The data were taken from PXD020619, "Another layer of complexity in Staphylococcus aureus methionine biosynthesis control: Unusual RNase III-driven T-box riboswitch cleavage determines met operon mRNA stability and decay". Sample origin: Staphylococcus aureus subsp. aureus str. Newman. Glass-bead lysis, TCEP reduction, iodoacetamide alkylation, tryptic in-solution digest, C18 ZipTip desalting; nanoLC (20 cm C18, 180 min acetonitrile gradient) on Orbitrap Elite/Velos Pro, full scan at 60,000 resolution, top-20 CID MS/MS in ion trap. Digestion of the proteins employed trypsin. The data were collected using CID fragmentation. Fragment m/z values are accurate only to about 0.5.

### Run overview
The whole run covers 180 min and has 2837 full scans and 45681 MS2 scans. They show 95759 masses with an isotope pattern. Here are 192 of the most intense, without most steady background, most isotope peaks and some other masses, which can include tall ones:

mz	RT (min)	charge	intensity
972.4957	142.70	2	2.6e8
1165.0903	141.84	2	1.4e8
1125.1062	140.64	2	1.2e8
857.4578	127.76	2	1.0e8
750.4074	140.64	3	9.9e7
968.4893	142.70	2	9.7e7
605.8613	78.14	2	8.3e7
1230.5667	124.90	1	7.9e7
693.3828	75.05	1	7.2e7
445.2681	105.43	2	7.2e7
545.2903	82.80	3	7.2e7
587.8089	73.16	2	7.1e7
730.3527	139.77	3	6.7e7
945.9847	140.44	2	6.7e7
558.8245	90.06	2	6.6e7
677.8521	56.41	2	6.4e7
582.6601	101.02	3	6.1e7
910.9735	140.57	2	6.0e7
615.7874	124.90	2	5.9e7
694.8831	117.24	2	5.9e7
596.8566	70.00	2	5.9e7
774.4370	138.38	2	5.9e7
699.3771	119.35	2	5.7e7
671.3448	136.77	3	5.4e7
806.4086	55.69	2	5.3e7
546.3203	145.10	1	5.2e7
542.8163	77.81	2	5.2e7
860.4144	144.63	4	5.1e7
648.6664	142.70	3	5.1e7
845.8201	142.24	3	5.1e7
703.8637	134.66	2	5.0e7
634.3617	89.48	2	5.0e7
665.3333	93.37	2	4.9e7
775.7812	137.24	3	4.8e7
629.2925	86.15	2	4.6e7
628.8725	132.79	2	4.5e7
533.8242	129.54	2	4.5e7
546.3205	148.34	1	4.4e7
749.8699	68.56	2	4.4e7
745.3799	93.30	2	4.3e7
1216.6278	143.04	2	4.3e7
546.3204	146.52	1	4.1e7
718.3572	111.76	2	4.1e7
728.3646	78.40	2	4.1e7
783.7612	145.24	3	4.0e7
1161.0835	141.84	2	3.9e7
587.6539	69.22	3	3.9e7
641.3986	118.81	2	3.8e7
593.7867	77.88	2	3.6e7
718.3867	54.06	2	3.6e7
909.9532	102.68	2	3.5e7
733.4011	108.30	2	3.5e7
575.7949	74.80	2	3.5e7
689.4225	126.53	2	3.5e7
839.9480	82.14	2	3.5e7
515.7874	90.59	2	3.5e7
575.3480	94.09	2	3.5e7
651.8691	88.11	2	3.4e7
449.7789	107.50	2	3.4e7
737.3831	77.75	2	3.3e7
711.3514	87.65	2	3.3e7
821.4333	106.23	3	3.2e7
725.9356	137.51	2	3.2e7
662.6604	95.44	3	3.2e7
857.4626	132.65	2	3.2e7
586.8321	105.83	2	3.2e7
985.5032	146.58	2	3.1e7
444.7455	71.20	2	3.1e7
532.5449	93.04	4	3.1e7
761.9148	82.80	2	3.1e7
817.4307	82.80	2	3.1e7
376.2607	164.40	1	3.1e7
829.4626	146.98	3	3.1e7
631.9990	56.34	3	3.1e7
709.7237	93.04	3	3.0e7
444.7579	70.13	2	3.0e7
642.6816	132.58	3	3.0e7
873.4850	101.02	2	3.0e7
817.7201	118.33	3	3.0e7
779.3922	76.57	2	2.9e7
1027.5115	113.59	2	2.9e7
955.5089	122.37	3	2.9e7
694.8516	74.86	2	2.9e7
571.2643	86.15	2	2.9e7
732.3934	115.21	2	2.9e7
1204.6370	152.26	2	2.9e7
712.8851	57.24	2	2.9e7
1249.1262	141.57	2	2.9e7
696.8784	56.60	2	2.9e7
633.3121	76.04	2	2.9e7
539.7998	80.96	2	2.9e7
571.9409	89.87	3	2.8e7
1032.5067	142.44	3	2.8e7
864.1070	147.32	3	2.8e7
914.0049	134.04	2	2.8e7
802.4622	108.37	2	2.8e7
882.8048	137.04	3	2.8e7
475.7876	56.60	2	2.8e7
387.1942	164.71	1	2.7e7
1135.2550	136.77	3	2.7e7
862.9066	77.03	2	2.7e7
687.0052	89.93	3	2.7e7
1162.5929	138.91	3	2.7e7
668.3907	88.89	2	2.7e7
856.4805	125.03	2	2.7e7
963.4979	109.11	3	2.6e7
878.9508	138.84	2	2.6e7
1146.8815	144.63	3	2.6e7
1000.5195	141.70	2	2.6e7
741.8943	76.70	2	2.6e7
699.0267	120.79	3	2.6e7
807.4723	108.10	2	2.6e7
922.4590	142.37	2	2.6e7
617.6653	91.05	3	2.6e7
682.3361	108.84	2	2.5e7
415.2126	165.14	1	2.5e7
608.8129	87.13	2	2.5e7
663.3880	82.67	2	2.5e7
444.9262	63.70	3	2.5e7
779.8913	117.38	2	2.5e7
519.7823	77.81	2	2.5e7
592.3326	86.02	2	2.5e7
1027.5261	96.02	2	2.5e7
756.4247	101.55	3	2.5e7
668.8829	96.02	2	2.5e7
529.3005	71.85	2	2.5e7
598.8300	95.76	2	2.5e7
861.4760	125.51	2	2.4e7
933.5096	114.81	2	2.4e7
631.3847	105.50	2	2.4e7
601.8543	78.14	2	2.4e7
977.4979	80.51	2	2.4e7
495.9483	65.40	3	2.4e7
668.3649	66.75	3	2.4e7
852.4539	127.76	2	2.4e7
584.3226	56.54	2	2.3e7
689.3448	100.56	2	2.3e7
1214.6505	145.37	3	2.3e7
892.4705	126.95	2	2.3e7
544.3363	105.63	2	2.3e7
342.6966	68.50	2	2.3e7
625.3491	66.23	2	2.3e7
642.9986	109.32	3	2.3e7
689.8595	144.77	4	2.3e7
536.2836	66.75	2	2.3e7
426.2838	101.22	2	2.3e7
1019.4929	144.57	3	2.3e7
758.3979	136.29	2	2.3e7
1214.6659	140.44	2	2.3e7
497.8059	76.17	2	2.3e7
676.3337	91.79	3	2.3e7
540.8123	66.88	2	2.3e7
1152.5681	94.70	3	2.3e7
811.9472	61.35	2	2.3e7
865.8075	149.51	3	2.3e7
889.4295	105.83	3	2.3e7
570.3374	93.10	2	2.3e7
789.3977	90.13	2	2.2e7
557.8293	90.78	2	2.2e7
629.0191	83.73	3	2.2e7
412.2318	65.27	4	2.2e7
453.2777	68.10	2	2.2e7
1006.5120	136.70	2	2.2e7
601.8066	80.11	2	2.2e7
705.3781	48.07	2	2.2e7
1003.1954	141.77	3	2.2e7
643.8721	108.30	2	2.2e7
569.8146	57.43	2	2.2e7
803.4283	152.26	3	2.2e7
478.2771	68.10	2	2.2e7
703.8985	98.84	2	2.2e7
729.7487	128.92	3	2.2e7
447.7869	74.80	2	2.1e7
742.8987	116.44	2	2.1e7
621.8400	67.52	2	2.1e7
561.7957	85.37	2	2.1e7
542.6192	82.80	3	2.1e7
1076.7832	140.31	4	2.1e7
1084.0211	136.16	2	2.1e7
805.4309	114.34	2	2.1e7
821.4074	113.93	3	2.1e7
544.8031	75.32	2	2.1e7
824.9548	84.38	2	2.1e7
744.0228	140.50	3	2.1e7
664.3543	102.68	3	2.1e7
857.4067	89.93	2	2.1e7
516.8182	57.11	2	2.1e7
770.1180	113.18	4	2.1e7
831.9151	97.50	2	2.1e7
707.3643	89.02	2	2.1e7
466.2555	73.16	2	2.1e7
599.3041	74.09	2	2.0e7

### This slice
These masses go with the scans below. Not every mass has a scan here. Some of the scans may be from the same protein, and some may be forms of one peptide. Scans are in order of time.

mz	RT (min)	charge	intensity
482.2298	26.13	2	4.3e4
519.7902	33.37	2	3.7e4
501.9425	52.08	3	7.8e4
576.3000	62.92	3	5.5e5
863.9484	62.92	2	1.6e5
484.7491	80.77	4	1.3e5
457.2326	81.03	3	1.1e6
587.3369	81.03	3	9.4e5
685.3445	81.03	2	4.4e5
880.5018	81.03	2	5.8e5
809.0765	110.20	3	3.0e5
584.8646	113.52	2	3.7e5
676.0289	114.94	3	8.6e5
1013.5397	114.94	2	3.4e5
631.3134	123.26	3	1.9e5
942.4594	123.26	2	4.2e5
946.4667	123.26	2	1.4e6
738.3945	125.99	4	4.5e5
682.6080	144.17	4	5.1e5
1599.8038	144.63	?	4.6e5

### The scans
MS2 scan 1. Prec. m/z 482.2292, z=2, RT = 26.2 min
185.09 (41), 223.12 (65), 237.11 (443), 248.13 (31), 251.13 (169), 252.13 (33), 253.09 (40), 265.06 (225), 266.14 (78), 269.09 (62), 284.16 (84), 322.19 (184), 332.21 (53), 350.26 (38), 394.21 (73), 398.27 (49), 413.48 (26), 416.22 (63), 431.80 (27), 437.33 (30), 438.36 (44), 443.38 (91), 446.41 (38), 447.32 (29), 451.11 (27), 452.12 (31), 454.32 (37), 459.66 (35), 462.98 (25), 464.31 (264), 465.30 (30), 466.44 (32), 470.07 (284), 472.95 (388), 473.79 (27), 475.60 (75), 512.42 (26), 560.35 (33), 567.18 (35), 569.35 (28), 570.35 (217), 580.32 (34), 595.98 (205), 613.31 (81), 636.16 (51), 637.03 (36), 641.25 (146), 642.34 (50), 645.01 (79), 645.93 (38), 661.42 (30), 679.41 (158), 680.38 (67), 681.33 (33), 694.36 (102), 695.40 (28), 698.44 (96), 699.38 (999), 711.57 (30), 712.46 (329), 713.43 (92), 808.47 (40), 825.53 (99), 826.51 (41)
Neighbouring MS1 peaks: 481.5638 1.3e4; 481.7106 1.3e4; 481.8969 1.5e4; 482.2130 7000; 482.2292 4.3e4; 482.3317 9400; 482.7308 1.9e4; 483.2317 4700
Candidate sequences:
1) TYEGDVSGK[+8.0142] (98%)
Source protein: Uncharacterized protein (NWMN_2356, A0A0H3KIQ0)
Ions assigned:
m/z 699.38: y7
m/z 237.11: a2
m/z 472.95: precursor-18^2
m/z 265.06: b2
m/z 570.35: y6
m/z 394.21: b3
m/z 398.27: y4
m/z 451.11: b4

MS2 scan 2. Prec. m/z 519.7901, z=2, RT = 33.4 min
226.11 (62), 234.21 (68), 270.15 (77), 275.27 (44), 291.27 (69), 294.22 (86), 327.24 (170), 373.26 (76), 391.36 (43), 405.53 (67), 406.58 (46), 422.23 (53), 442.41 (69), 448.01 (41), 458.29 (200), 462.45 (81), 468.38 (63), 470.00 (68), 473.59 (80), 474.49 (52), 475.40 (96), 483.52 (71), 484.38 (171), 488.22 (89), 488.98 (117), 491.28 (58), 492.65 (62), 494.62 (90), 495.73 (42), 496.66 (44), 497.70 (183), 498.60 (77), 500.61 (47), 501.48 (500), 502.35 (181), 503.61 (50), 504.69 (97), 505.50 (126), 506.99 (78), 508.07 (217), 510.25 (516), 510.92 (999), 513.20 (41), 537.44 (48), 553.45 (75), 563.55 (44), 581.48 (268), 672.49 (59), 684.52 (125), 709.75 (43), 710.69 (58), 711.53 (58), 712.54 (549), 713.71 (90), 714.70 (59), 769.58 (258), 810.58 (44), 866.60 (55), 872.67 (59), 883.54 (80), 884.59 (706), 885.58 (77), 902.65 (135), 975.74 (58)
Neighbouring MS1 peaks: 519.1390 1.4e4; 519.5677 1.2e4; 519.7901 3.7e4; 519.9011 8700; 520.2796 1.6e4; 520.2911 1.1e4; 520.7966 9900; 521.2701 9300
Candidate sequences:
1) R[+10.0083]VTTLMGDK[+8.0142] (99%)
Source protein: DNA topoisomerase 4 subunit B (parE, P0C1S7)
Ions assigned:
m/z 510.92: precursor-18^2
m/z 884.59: b8
m/z 712.54: b6
m/z 581.48: b5
m/z 769.58: b7
m/z 458.29: y4
m/z 327.24: y3
m/z 684.52: a6
m/z 713.71: b6 13C
m/z 270.15: y2
m/z 885.58: b8 13C
m/z 468.38: b4
m/z 872.67: y8
m/z 672.49: y6
m/z 866.60: b8-18
m/z 563.55: b5-18

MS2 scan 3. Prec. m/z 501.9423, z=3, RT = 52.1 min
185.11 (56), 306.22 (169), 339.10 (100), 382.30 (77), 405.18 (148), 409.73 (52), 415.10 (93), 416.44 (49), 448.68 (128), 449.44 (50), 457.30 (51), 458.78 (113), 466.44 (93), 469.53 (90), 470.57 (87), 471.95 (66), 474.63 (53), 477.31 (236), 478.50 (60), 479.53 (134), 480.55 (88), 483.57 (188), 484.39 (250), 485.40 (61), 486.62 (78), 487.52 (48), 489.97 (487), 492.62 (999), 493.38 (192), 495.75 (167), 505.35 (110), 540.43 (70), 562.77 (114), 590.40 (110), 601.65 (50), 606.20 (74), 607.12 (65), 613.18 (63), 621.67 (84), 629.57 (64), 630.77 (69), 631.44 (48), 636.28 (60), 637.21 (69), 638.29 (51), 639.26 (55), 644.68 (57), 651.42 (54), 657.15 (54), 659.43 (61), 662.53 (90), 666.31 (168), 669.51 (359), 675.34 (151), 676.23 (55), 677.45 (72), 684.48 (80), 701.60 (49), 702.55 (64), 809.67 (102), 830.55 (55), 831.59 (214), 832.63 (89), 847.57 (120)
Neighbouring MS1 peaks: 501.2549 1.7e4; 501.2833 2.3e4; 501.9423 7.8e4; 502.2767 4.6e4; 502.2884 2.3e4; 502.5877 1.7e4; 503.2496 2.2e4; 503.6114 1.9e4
Candidate sequences:
1) ENK[+8.0142]DISFEK[+8.0142]LEK[+8.0142] (99%)
Source protein: Uncharacterized protein (NWMN_2356, A0A0H3KIQ0)
Ions assigned:
m/z 477.31: b4-18 or b8-18^2
m/z 666.31: b11-18^2
m/z 675.34: b11^2
m/z 405.18: y6^2
m/z 448.68: y7^2
m/z 562.77: y9^2
m/z 505.35: y8^2
m/z 590.40: b5-18
m/z 809.67: y6
m/z 662.53: y5

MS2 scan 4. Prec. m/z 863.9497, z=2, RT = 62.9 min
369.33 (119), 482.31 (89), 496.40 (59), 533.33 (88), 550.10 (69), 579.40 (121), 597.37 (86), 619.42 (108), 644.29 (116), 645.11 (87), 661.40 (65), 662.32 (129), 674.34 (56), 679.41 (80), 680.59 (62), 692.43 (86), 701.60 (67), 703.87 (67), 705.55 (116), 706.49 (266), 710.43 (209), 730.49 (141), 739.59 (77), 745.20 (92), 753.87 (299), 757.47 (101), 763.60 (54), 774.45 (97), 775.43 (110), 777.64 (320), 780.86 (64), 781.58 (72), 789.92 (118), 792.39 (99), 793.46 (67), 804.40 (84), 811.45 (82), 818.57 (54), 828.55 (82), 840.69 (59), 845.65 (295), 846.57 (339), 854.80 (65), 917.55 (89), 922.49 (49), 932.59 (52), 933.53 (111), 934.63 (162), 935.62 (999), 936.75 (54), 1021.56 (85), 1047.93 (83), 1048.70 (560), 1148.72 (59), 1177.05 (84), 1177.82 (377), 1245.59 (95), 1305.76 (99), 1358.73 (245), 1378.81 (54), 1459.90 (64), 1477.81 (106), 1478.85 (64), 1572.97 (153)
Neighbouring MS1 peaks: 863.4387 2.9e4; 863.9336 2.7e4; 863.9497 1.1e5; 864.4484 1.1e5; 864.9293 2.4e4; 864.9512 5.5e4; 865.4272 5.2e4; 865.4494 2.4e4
Candidate sequences:
1) GYSNQEIASASHITIK[+8.0142] (99%)
Source protein: Response regulator protein VraR (vraR, Q7A2Q1)
Ions assigned:
m/z 935.62: y9
m/z 1048.70: y10
m/z 1177.82: y11
m/z 846.57: y8-18 or b8-17
m/z 777.64: y7
m/z 753.87: y14^2
m/z 706.49: y6
m/z 1358.73: b13
m/z 710.43: y13^2
m/z 1572.97: b15
m/z 730.49: b14^2
m/z 662.32: b6-17
m/z 369.33: y3
m/z 933.53: b9-17
m/z 775.43: b7-17
m/z 619.42: y5
m/z 792.39: b7
m/z 1305.76: y12
m/z 774.45: b7-18
m/z 1245.59: b12
m/z 917.55: y9-18
m/z 482.31: y4
m/z 533.33: b5-17
m/z 1021.56: b10
m/z 679.41: b6
m/z 701.60: y13-18^2
m/z 661.40: b6-18
m/z 1459.90: b14
m/z 936.75: y9 13C
m/z 932.59: b9-18
m/z 922.49: a9

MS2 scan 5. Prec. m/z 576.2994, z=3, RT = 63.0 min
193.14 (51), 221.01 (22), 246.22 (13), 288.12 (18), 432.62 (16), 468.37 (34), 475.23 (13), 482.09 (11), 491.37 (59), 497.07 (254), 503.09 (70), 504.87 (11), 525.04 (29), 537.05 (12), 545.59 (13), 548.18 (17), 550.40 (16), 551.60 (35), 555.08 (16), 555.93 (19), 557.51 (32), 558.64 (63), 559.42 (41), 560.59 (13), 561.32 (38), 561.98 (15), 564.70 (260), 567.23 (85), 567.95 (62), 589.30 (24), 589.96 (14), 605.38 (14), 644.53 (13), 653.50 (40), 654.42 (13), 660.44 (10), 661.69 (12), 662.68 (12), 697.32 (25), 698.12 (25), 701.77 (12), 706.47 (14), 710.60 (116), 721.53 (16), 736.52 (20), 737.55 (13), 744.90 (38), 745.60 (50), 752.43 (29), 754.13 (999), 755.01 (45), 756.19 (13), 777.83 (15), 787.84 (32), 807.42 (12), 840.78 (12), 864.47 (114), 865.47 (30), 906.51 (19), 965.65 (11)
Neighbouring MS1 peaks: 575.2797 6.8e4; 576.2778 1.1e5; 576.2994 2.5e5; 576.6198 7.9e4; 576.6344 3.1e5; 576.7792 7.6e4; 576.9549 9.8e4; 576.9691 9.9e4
Candidate sequences:
1) GYSNQEIASASHITIK[+8.0142] (99%)
Source protein: Response regulator protein VraR (vraR, Q7A2Q1)
Ions assigned:
m/z 754.13: y14^2
m/z 497.07: y14-18^3
m/z 710.60: y13^2
m/z 864.47: y8
m/z 193.14: a2
m/z 653.50: y12^2
m/z 744.90: y14-18^2
m/z 557.51: y15^3
m/z 865.47: y8 13C
m/z 525.04: y10^2
m/z 589.30: y11^2
m/z 221.01: b2

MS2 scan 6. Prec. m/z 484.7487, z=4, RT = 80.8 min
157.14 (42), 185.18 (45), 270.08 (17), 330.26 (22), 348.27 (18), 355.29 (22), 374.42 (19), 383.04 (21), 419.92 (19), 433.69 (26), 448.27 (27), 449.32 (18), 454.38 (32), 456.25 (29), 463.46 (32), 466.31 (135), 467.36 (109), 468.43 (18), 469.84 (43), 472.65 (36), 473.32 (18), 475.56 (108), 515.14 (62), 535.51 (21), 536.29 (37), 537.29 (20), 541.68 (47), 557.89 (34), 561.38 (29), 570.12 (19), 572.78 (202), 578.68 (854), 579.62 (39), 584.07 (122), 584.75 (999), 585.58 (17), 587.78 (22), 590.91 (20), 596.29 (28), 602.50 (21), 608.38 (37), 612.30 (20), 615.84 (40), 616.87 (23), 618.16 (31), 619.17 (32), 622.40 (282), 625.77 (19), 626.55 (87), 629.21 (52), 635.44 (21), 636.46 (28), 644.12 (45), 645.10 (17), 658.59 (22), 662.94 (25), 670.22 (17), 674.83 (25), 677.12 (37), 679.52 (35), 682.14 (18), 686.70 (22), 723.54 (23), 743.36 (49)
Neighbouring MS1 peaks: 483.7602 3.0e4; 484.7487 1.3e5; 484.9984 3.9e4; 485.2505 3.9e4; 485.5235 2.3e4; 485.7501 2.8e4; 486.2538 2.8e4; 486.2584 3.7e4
Candidate sequences:
1) AIEHLDIDYTEVDMK[+8.0142]K[+8.0142] (99%)
Source protein: Uncharacterized protein (NWMN_2356, A0A0H3KIQ0)
Ions assigned:
m/z 584.75: y14^3
m/z 578.68: y14-18^3
m/z 622.40: y15^3
m/z 572.78: y9^2
m/z 185.18: b2
m/z 157.14: a2
m/z 636.46: y5

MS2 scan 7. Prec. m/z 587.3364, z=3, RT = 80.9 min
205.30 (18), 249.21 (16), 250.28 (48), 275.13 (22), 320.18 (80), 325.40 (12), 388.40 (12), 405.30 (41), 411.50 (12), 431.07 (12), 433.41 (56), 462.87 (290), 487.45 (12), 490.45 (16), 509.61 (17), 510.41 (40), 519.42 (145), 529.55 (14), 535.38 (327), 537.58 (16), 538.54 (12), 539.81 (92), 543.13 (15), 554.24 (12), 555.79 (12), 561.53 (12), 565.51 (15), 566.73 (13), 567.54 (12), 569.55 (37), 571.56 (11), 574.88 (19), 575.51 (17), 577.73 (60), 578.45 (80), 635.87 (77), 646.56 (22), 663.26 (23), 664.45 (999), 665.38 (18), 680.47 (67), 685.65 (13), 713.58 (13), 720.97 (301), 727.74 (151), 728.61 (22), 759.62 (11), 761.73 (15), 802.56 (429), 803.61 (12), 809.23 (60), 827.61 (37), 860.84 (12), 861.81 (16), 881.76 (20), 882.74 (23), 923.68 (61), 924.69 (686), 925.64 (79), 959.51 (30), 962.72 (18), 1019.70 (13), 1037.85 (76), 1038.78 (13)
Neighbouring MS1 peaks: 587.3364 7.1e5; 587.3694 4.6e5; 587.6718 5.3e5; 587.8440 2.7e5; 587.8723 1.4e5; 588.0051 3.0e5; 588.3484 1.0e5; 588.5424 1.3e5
Candidate sequences:
1) GVYLGVPTLVNQHGAVK[+8.0142] (99%)
Source protein: L-lactate dehydrogenase 2 (ldh2, A6QK89)
Ions assigned:
m/z 664.45: y13^2
m/z 802.56: y15^2
m/z 535.38: y15^3
m/z 720.97: y14^2
m/z 519.42: y5
m/z 320.18: b3
m/z 635.87: y12^2
m/z 433.41: b4
m/z 405.30: a4

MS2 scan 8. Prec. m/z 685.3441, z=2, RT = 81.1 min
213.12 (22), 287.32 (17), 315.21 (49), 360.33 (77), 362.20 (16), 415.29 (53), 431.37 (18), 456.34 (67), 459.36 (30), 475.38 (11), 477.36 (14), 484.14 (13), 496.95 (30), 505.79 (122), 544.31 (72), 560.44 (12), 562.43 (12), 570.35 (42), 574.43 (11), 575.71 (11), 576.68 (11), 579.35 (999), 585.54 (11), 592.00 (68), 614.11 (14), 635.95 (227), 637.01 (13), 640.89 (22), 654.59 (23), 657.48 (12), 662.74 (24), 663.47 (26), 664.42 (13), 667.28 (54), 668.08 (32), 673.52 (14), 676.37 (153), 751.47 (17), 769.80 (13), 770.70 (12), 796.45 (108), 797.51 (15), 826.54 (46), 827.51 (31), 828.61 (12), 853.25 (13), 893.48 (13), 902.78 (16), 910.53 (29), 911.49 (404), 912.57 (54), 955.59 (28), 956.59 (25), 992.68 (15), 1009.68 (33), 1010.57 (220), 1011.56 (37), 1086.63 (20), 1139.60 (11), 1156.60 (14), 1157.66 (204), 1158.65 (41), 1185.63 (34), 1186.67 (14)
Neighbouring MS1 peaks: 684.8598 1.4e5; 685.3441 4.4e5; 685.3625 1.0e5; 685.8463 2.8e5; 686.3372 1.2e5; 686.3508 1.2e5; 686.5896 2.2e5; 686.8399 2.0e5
Candidate sequences:
1) VLFVDDHEMVR[+10.0083] (99%)
Source protein: Response regulator protein VraR (vraR, Q7A2Q1)
Ions assigned:
m/z 579.35: y9^2
m/z 911.49: y7
m/z 635.95: y10^2
m/z 1010.57: y8
m/z 1157.66: y9
m/z 676.37: precursor-18^2
m/z 505.79: y8^2
m/z 796.45: y6
m/z 360.33: b3
m/z 544.31: y4
m/z 456.34: y7^2
m/z 912.57: y7 13C
m/z 415.29: y3
m/z 826.54: b7
m/z 570.35: y9-18^2
m/z 1158.65: y9 13C
m/z 1011.56: y8 13C
m/z 1185.63: b10
m/z 827.51: b7 13C
m/z 496.95: y8-18^2
m/z 459.36: b4
m/z 955.59: b8
m/z 663.47: y5-18
m/z 213.12: b2
m/z 1086.63: b9
m/z 797.51: y6 13C
m/z 1186.67: b10 13C
m/z 574.43: b5

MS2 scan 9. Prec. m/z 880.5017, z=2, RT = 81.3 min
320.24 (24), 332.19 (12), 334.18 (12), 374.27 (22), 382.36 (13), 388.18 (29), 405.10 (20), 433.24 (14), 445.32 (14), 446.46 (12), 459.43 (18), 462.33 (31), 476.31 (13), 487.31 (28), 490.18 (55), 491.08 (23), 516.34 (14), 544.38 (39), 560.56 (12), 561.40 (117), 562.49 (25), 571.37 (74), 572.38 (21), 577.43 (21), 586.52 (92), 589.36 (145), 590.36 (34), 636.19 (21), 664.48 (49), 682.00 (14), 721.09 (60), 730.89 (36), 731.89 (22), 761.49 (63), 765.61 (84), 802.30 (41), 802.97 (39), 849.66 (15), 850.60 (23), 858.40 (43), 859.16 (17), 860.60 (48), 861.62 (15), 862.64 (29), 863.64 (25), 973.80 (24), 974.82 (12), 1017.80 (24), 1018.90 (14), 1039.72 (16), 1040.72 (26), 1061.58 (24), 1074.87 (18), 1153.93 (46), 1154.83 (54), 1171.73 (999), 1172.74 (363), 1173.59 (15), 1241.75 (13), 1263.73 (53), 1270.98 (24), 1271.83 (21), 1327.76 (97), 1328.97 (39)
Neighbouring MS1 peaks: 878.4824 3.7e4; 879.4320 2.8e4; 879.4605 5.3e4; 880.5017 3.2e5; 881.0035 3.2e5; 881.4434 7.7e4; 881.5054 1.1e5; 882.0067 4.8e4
The same neutral mass as scan 7, in a different charge state and at about the same time. The peaks in common include scan 7's b3, b4, y13^2 and y14^2.
Candidate sequences:
1) GVYLGVPTLVNQHGAVK[+8.0142] (99%)
Source protein: L-lactate dehydrogenase 2 (ldh2, A6QK89)
Ions assigned:
m/z 1171.73: y11
m/z 1172.74: y11 13C
m/z 589.36: b6
m/z 561.40: a6
m/z 1327.76: y13
m/z 586.52: y11^2
m/z 571.37: b6-18
m/z 761.49: y7
m/z 721.09: y14^2
m/z 490.18: b5
m/z 664.48: y13^2
m/z 860.60: y8
m/z 590.36: b6 13C
m/z 462.33: a5
m/z 487.31: y9^2
m/z 320.24: b3
m/z 491.08: b5 13C
m/z 861.62: y8 13C
m/z 433.24: b4
m/z 1241.75: b12

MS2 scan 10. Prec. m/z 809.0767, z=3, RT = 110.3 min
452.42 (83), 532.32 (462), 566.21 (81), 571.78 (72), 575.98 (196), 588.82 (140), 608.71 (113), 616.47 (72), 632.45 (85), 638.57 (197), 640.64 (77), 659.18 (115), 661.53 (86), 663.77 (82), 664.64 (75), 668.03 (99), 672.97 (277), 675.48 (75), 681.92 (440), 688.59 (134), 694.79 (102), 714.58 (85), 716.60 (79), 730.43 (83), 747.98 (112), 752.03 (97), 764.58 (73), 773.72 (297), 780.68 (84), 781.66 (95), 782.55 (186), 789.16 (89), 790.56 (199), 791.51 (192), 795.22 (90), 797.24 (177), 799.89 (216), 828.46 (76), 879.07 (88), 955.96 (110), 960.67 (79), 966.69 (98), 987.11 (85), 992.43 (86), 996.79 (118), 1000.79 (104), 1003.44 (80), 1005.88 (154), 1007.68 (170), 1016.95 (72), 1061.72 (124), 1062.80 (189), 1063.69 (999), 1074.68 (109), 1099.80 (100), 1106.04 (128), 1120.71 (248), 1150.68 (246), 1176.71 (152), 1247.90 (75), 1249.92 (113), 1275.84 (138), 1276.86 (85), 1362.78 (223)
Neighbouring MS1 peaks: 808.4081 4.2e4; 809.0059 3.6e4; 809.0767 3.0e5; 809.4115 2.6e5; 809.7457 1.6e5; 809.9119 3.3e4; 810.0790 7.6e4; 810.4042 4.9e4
Candidate sequences:
1) VDSLLYHGYQVSPYYDSLVAK[+8.0142] (90%)
Source protein: Acetyl-CoA biotin carboxylase (accC, A0A0H3KD25)
Ions assigned:
m/z 1063.69: y9
m/z 532.32: y9^2
m/z 681.92: b12^2
m/z 672.97: b12-18^2
m/z 1150.68: y10
m/z 1362.78: b12
m/z 638.57: b11^2
m/z 575.98: y10^2
m/z 1062.80: y18^2
m/z 1176.71: b10
m/z 588.82: b10^2
m/z 1275.84: b11
m/z 1106.04: y19^2
m/z 966.69: y8
m/z 1276.86: b11 13C
m/z 730.43: b13^2
m/z 640.64: y6
m/z 828.46: b7
m/z 616.47: y11-18^2

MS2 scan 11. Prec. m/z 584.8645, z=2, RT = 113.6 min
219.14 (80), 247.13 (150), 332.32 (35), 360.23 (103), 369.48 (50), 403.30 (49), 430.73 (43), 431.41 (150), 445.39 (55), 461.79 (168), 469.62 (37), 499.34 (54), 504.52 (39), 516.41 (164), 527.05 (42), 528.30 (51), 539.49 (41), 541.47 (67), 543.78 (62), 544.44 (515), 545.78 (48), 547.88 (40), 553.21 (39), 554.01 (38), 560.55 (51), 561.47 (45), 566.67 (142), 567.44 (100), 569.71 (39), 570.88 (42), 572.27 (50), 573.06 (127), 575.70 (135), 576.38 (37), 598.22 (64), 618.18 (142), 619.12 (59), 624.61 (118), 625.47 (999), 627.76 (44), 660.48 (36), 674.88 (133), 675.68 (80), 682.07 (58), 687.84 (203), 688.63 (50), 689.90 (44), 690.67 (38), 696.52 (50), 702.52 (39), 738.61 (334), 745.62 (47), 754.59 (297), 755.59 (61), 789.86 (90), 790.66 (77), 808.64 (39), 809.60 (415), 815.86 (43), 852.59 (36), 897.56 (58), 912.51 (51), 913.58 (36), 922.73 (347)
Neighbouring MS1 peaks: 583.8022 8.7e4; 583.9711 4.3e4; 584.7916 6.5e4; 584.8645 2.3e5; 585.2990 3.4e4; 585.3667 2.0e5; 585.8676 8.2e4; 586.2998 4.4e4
Candidate sequences:
1) VFIALPPLYK[+8.0142] (99%)
Source protein: DNA topoisomerase 4 subunit B (parE, P0C1S7)
Ions assigned:
m/z 625.47: y5
m/z 544.44: b5
m/z 809.60: y7
m/z 922.73: y8
m/z 738.61: y6
m/z 461.79: y8^2
m/z 431.41: y3 or b4
m/z 247.13: b2
m/z 360.23: b3
m/z 219.14: a2
m/z 403.30: a4
m/z 332.32: a3

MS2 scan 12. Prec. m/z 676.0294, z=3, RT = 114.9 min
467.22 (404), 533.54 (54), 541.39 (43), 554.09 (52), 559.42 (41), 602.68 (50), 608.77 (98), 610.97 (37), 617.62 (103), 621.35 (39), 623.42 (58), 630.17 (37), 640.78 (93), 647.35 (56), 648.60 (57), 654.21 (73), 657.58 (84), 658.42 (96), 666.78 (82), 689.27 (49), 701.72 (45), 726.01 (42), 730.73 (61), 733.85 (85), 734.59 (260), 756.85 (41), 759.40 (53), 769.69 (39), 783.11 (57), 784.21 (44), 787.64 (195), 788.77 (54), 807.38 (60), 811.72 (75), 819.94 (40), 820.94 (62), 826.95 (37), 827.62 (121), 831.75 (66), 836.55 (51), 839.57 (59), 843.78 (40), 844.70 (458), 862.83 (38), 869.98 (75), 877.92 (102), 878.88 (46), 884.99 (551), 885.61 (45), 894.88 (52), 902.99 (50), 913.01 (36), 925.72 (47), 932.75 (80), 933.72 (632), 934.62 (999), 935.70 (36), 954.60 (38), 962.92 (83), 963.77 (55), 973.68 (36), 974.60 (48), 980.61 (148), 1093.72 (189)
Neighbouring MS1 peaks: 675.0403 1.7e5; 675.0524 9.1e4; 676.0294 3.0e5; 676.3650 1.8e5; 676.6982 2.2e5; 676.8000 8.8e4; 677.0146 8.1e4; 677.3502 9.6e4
Candidate sequences:
1) SAVDSVVADK[+8.0142]LPFYLEEK[+8.0142] (99%)
Source protein: DNA topoisomerase 4 subunit B (parE, P0C1S7)
Ions assigned:
m/z 934.62: y16^2
m/z 933.72: y7
m/z 884.99: y15^2
m/z 844.70: b9
m/z 467.22: y7^2
m/z 734.59: y12^2
m/z 1093.72: b11
m/z 980.61: b10
m/z 827.62: y14^2
m/z 658.42: b7
m/z 836.55: y6
m/z 541.39: b6-18
m/z 559.42: b6

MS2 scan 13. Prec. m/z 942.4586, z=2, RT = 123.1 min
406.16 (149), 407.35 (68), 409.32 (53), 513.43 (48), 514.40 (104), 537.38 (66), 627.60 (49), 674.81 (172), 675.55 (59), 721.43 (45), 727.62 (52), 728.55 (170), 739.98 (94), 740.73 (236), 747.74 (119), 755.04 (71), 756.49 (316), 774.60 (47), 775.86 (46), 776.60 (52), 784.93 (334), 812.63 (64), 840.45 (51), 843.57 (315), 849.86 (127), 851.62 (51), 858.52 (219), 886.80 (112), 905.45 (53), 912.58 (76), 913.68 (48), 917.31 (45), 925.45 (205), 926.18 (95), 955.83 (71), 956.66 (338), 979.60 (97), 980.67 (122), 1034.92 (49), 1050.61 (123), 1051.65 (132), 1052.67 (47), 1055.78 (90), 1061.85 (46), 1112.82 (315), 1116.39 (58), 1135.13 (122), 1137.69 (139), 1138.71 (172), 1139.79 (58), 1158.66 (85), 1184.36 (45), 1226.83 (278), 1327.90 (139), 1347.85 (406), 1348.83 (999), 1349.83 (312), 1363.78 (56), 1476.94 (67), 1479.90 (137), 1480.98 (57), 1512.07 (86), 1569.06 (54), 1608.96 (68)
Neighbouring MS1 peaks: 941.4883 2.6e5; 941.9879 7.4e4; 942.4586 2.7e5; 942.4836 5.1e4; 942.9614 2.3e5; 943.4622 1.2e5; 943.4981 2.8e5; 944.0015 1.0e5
Candidate sequences:
1) IYEMPLSAEEQALFDK (90%)
Source protein: L-lactate dehydrogenase 2 (ldh2, A6QK89)
Ions assigned:
m/z 1347.85: y12
m/z 674.81: y12^2
m/z 1137.69: y10
m/z 1050.61: y9
m/z 979.60: y8
m/z 739.98: y13^2
m/z 537.38: b4
m/z 409.32: y3
m/z 905.45: b8
m/z 721.43: y6

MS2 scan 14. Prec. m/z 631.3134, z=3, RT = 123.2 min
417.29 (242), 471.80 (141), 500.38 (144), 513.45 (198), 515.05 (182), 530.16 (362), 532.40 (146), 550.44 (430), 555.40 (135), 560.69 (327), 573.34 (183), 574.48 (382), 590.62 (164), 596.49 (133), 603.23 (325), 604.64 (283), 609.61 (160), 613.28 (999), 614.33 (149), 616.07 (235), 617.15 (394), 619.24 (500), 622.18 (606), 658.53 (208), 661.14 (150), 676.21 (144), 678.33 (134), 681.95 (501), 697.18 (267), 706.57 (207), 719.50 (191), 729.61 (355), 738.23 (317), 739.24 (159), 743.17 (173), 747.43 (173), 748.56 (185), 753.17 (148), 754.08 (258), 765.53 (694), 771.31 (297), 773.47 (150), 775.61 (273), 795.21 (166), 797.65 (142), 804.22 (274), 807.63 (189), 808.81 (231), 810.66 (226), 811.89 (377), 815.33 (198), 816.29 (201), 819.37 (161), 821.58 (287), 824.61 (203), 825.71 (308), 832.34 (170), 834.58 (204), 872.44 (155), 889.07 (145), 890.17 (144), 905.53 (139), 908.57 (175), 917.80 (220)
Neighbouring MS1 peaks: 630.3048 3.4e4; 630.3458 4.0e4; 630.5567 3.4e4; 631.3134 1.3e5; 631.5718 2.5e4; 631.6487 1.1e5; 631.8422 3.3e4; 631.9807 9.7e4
Compared with scan 13, this peptide measures about 8.02 Da heavier. The peaks in common include that scan's b8. Moved by the same mass, divided by the ion's charge: scan 13's y3 to 417.29, y12^2 to 678.33.
Candidate sequences:
1) IYEMPLSAEEQALFDK[+8.0142] (85%)
Source protein: L-lactate dehydrogenase 2 (ldh2, A6QK89)
Ions assigned:
m/z 681.95: b12^2
m/z 811.89: b14^2
m/z 530.16: y9^2 or y4
m/z 729.61: y6 or b13-18^2
m/z 738.23: b13^2
m/z 417.29: y3
m/z 834.58: b7
m/z 573.34: y10^2 or b10-18^2
m/z 747.43: b6
m/z 905.53: b8
m/z 678.33: y12^2

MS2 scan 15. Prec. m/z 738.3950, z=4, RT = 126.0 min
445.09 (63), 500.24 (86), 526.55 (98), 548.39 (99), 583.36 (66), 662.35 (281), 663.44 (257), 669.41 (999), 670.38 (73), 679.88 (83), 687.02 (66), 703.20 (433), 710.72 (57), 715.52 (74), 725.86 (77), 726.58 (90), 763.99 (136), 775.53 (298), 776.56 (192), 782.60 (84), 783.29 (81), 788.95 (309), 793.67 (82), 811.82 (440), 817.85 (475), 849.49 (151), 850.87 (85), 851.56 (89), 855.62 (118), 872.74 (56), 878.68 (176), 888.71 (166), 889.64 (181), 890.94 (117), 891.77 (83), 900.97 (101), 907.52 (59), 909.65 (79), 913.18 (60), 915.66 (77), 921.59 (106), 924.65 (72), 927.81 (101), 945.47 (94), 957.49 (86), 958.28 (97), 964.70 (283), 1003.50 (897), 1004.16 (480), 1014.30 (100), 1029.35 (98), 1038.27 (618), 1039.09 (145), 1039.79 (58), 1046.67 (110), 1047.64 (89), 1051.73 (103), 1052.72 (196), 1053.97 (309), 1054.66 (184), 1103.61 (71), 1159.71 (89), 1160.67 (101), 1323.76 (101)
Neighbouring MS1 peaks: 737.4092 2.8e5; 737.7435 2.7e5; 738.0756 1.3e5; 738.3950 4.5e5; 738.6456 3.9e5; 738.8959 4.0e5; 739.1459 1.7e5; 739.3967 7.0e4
Candidate sequences:
1) VAESLSGTVTPQGFFAIIEK[+8.0142]PHYDISK[+8.0142] (90%)
Source protein: SpoU rRNA Methylase family protein (NWMN_1048, A0A0H3KFV4)
Ions assigned:
m/z 669.41: y17^3
m/z 1003.50: y8 or y17^2
m/z 817.85: y22^3
m/z 703.20: y18^3
m/z 788.95: y13^2 or y21^3
m/z 1053.97: y18^2
m/z 849.49: y7-18 or y23-18^3
m/z 855.62: y23^3
m/z 890.94: y15^2
m/z 900.97: b18-18^2
m/z 927.81: y25^3
m/z 526.55: y13^3
m/z 945.47: b10
m/z 1159.71: b22^2
m/z 500.24: b5
m/z 715.52: y12^2
m/z 1103.61: y19^2

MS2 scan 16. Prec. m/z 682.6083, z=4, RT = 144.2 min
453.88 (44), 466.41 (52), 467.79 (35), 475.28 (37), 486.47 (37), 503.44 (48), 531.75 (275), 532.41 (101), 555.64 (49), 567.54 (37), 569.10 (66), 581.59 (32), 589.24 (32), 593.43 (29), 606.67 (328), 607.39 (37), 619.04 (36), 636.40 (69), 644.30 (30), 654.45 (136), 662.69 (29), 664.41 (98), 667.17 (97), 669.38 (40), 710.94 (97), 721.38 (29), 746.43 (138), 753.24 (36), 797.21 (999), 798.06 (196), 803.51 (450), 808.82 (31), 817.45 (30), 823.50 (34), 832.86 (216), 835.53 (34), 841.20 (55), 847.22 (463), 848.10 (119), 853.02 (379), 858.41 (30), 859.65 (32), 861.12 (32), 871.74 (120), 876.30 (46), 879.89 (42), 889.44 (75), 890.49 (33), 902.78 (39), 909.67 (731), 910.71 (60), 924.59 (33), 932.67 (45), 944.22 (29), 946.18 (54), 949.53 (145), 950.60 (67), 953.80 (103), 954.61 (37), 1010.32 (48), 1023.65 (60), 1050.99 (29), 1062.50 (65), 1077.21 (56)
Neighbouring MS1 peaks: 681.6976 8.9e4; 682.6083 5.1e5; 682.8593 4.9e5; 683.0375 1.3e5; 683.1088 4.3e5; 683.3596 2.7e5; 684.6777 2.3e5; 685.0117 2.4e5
Candidate sequences:
1) TSGGLHGVGASVVNALSEWLEVEIHR[+10.0083] (90%)
Source protein: DNA topoisomerase 4 subunit B (parE, P0C1S7)
Ions assigned:
m/z 847.22: y24^3
m/z 803.51: y13^2
m/z 853.02: y14^2
m/z 746.43: y12^2
m/z 654.45: b15^2 or y10^2
m/z 710.94: b16^2 or y11^2
m/z 1023.65: b12
m/z 924.59: b11

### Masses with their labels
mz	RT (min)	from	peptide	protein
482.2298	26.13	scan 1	TYEGDVSGK[+8.0142]	Uncharacterized protein (A0A0H3KIQ0)
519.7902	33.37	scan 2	R[+10.0083]VTTLMGDK[+8.0142]	parE
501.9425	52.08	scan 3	ENK[+8.0142]DISFEK[+8.0142]LEK[+8.0142]	Uncharacterized protein (A0A0H3KIQ0)
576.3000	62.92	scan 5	GYSNQEIASASHITIK[+8.0142]	vraR
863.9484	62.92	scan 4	GYSNQEIASASHITIK[+8.0142]	vraR
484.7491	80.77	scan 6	AIEHLDIDYTEVDMK[+8.0142]K[+8.0142]	Uncharacterized protein (A0A0H3KIQ0)
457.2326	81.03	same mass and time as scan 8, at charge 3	VLFVDDHEMVR[+10.0083]	vraR
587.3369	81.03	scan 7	GVYLGVPTLVNQHGAVK[+8.0142]	ldh2
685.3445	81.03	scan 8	VLFVDDHEMVR[+10.0083]	vraR
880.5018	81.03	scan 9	GVYLGVPTLVNQHGAVK[+8.0142]	ldh2
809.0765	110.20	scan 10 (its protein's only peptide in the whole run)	VDSLLYHGYQVSPYYDSLVAK[+8.0142]	accC (rests on one peptide)
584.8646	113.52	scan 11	VFIALPPLYK[+8.0142]	parE
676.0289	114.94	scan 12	SAVDSVVADK[+8.0142]LPFYLEEK[+8.0142]	parE
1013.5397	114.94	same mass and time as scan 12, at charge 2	SAVDSVVADK[+8.0142]LPFYLEEK[+8.0142]	parE
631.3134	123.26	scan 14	IYEMPLSAEEQALFDK[+8.0142]	ldh2
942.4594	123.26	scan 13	IYEMPLSAEEQALFDK	ldh2
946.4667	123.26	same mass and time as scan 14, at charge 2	IYEMPLSAEEQALFDK[+8.0142]	ldh2
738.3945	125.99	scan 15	VAESLSGTVTPQGFFAIIEK[+8.0142]PHYDISK[+8.0142]	SpoU rRNA Methylase family protein (A0A0H3KFV4)
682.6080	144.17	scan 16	TSGGLHGVGASVVNALSEWLEVEIHR[+10.0083]	parE
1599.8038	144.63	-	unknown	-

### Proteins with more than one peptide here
- Scans 1, 3 and 6: 3 peptides of Uncharacterized protein (NWMN_2356, A0A0H3KIQ0). These scans cover residues 28-36, 98-113 and 124-135 of its 151 residues.
- Scans 2, 11, 12 and 16: 4 peptides of DNA topoisomerase 4 subunit B (parE, P0C1S7). These scans cover residues 111-136, 351-368, 532-541 and 614-622 of its 663 residues.
- Scans 4, 5 and 8: 2 peptides of Response regulator protein VraR (vraR, Q7A2Q1). These scans cover residues 5-15 and 162-177 of its 209 residues.
- Scans 7, 9, 13 and 14: 2 peptides of L-lactate dehydrogenase 2 (ldh2, A6QK89). These scans cover residues 269-301 of its 319 residues.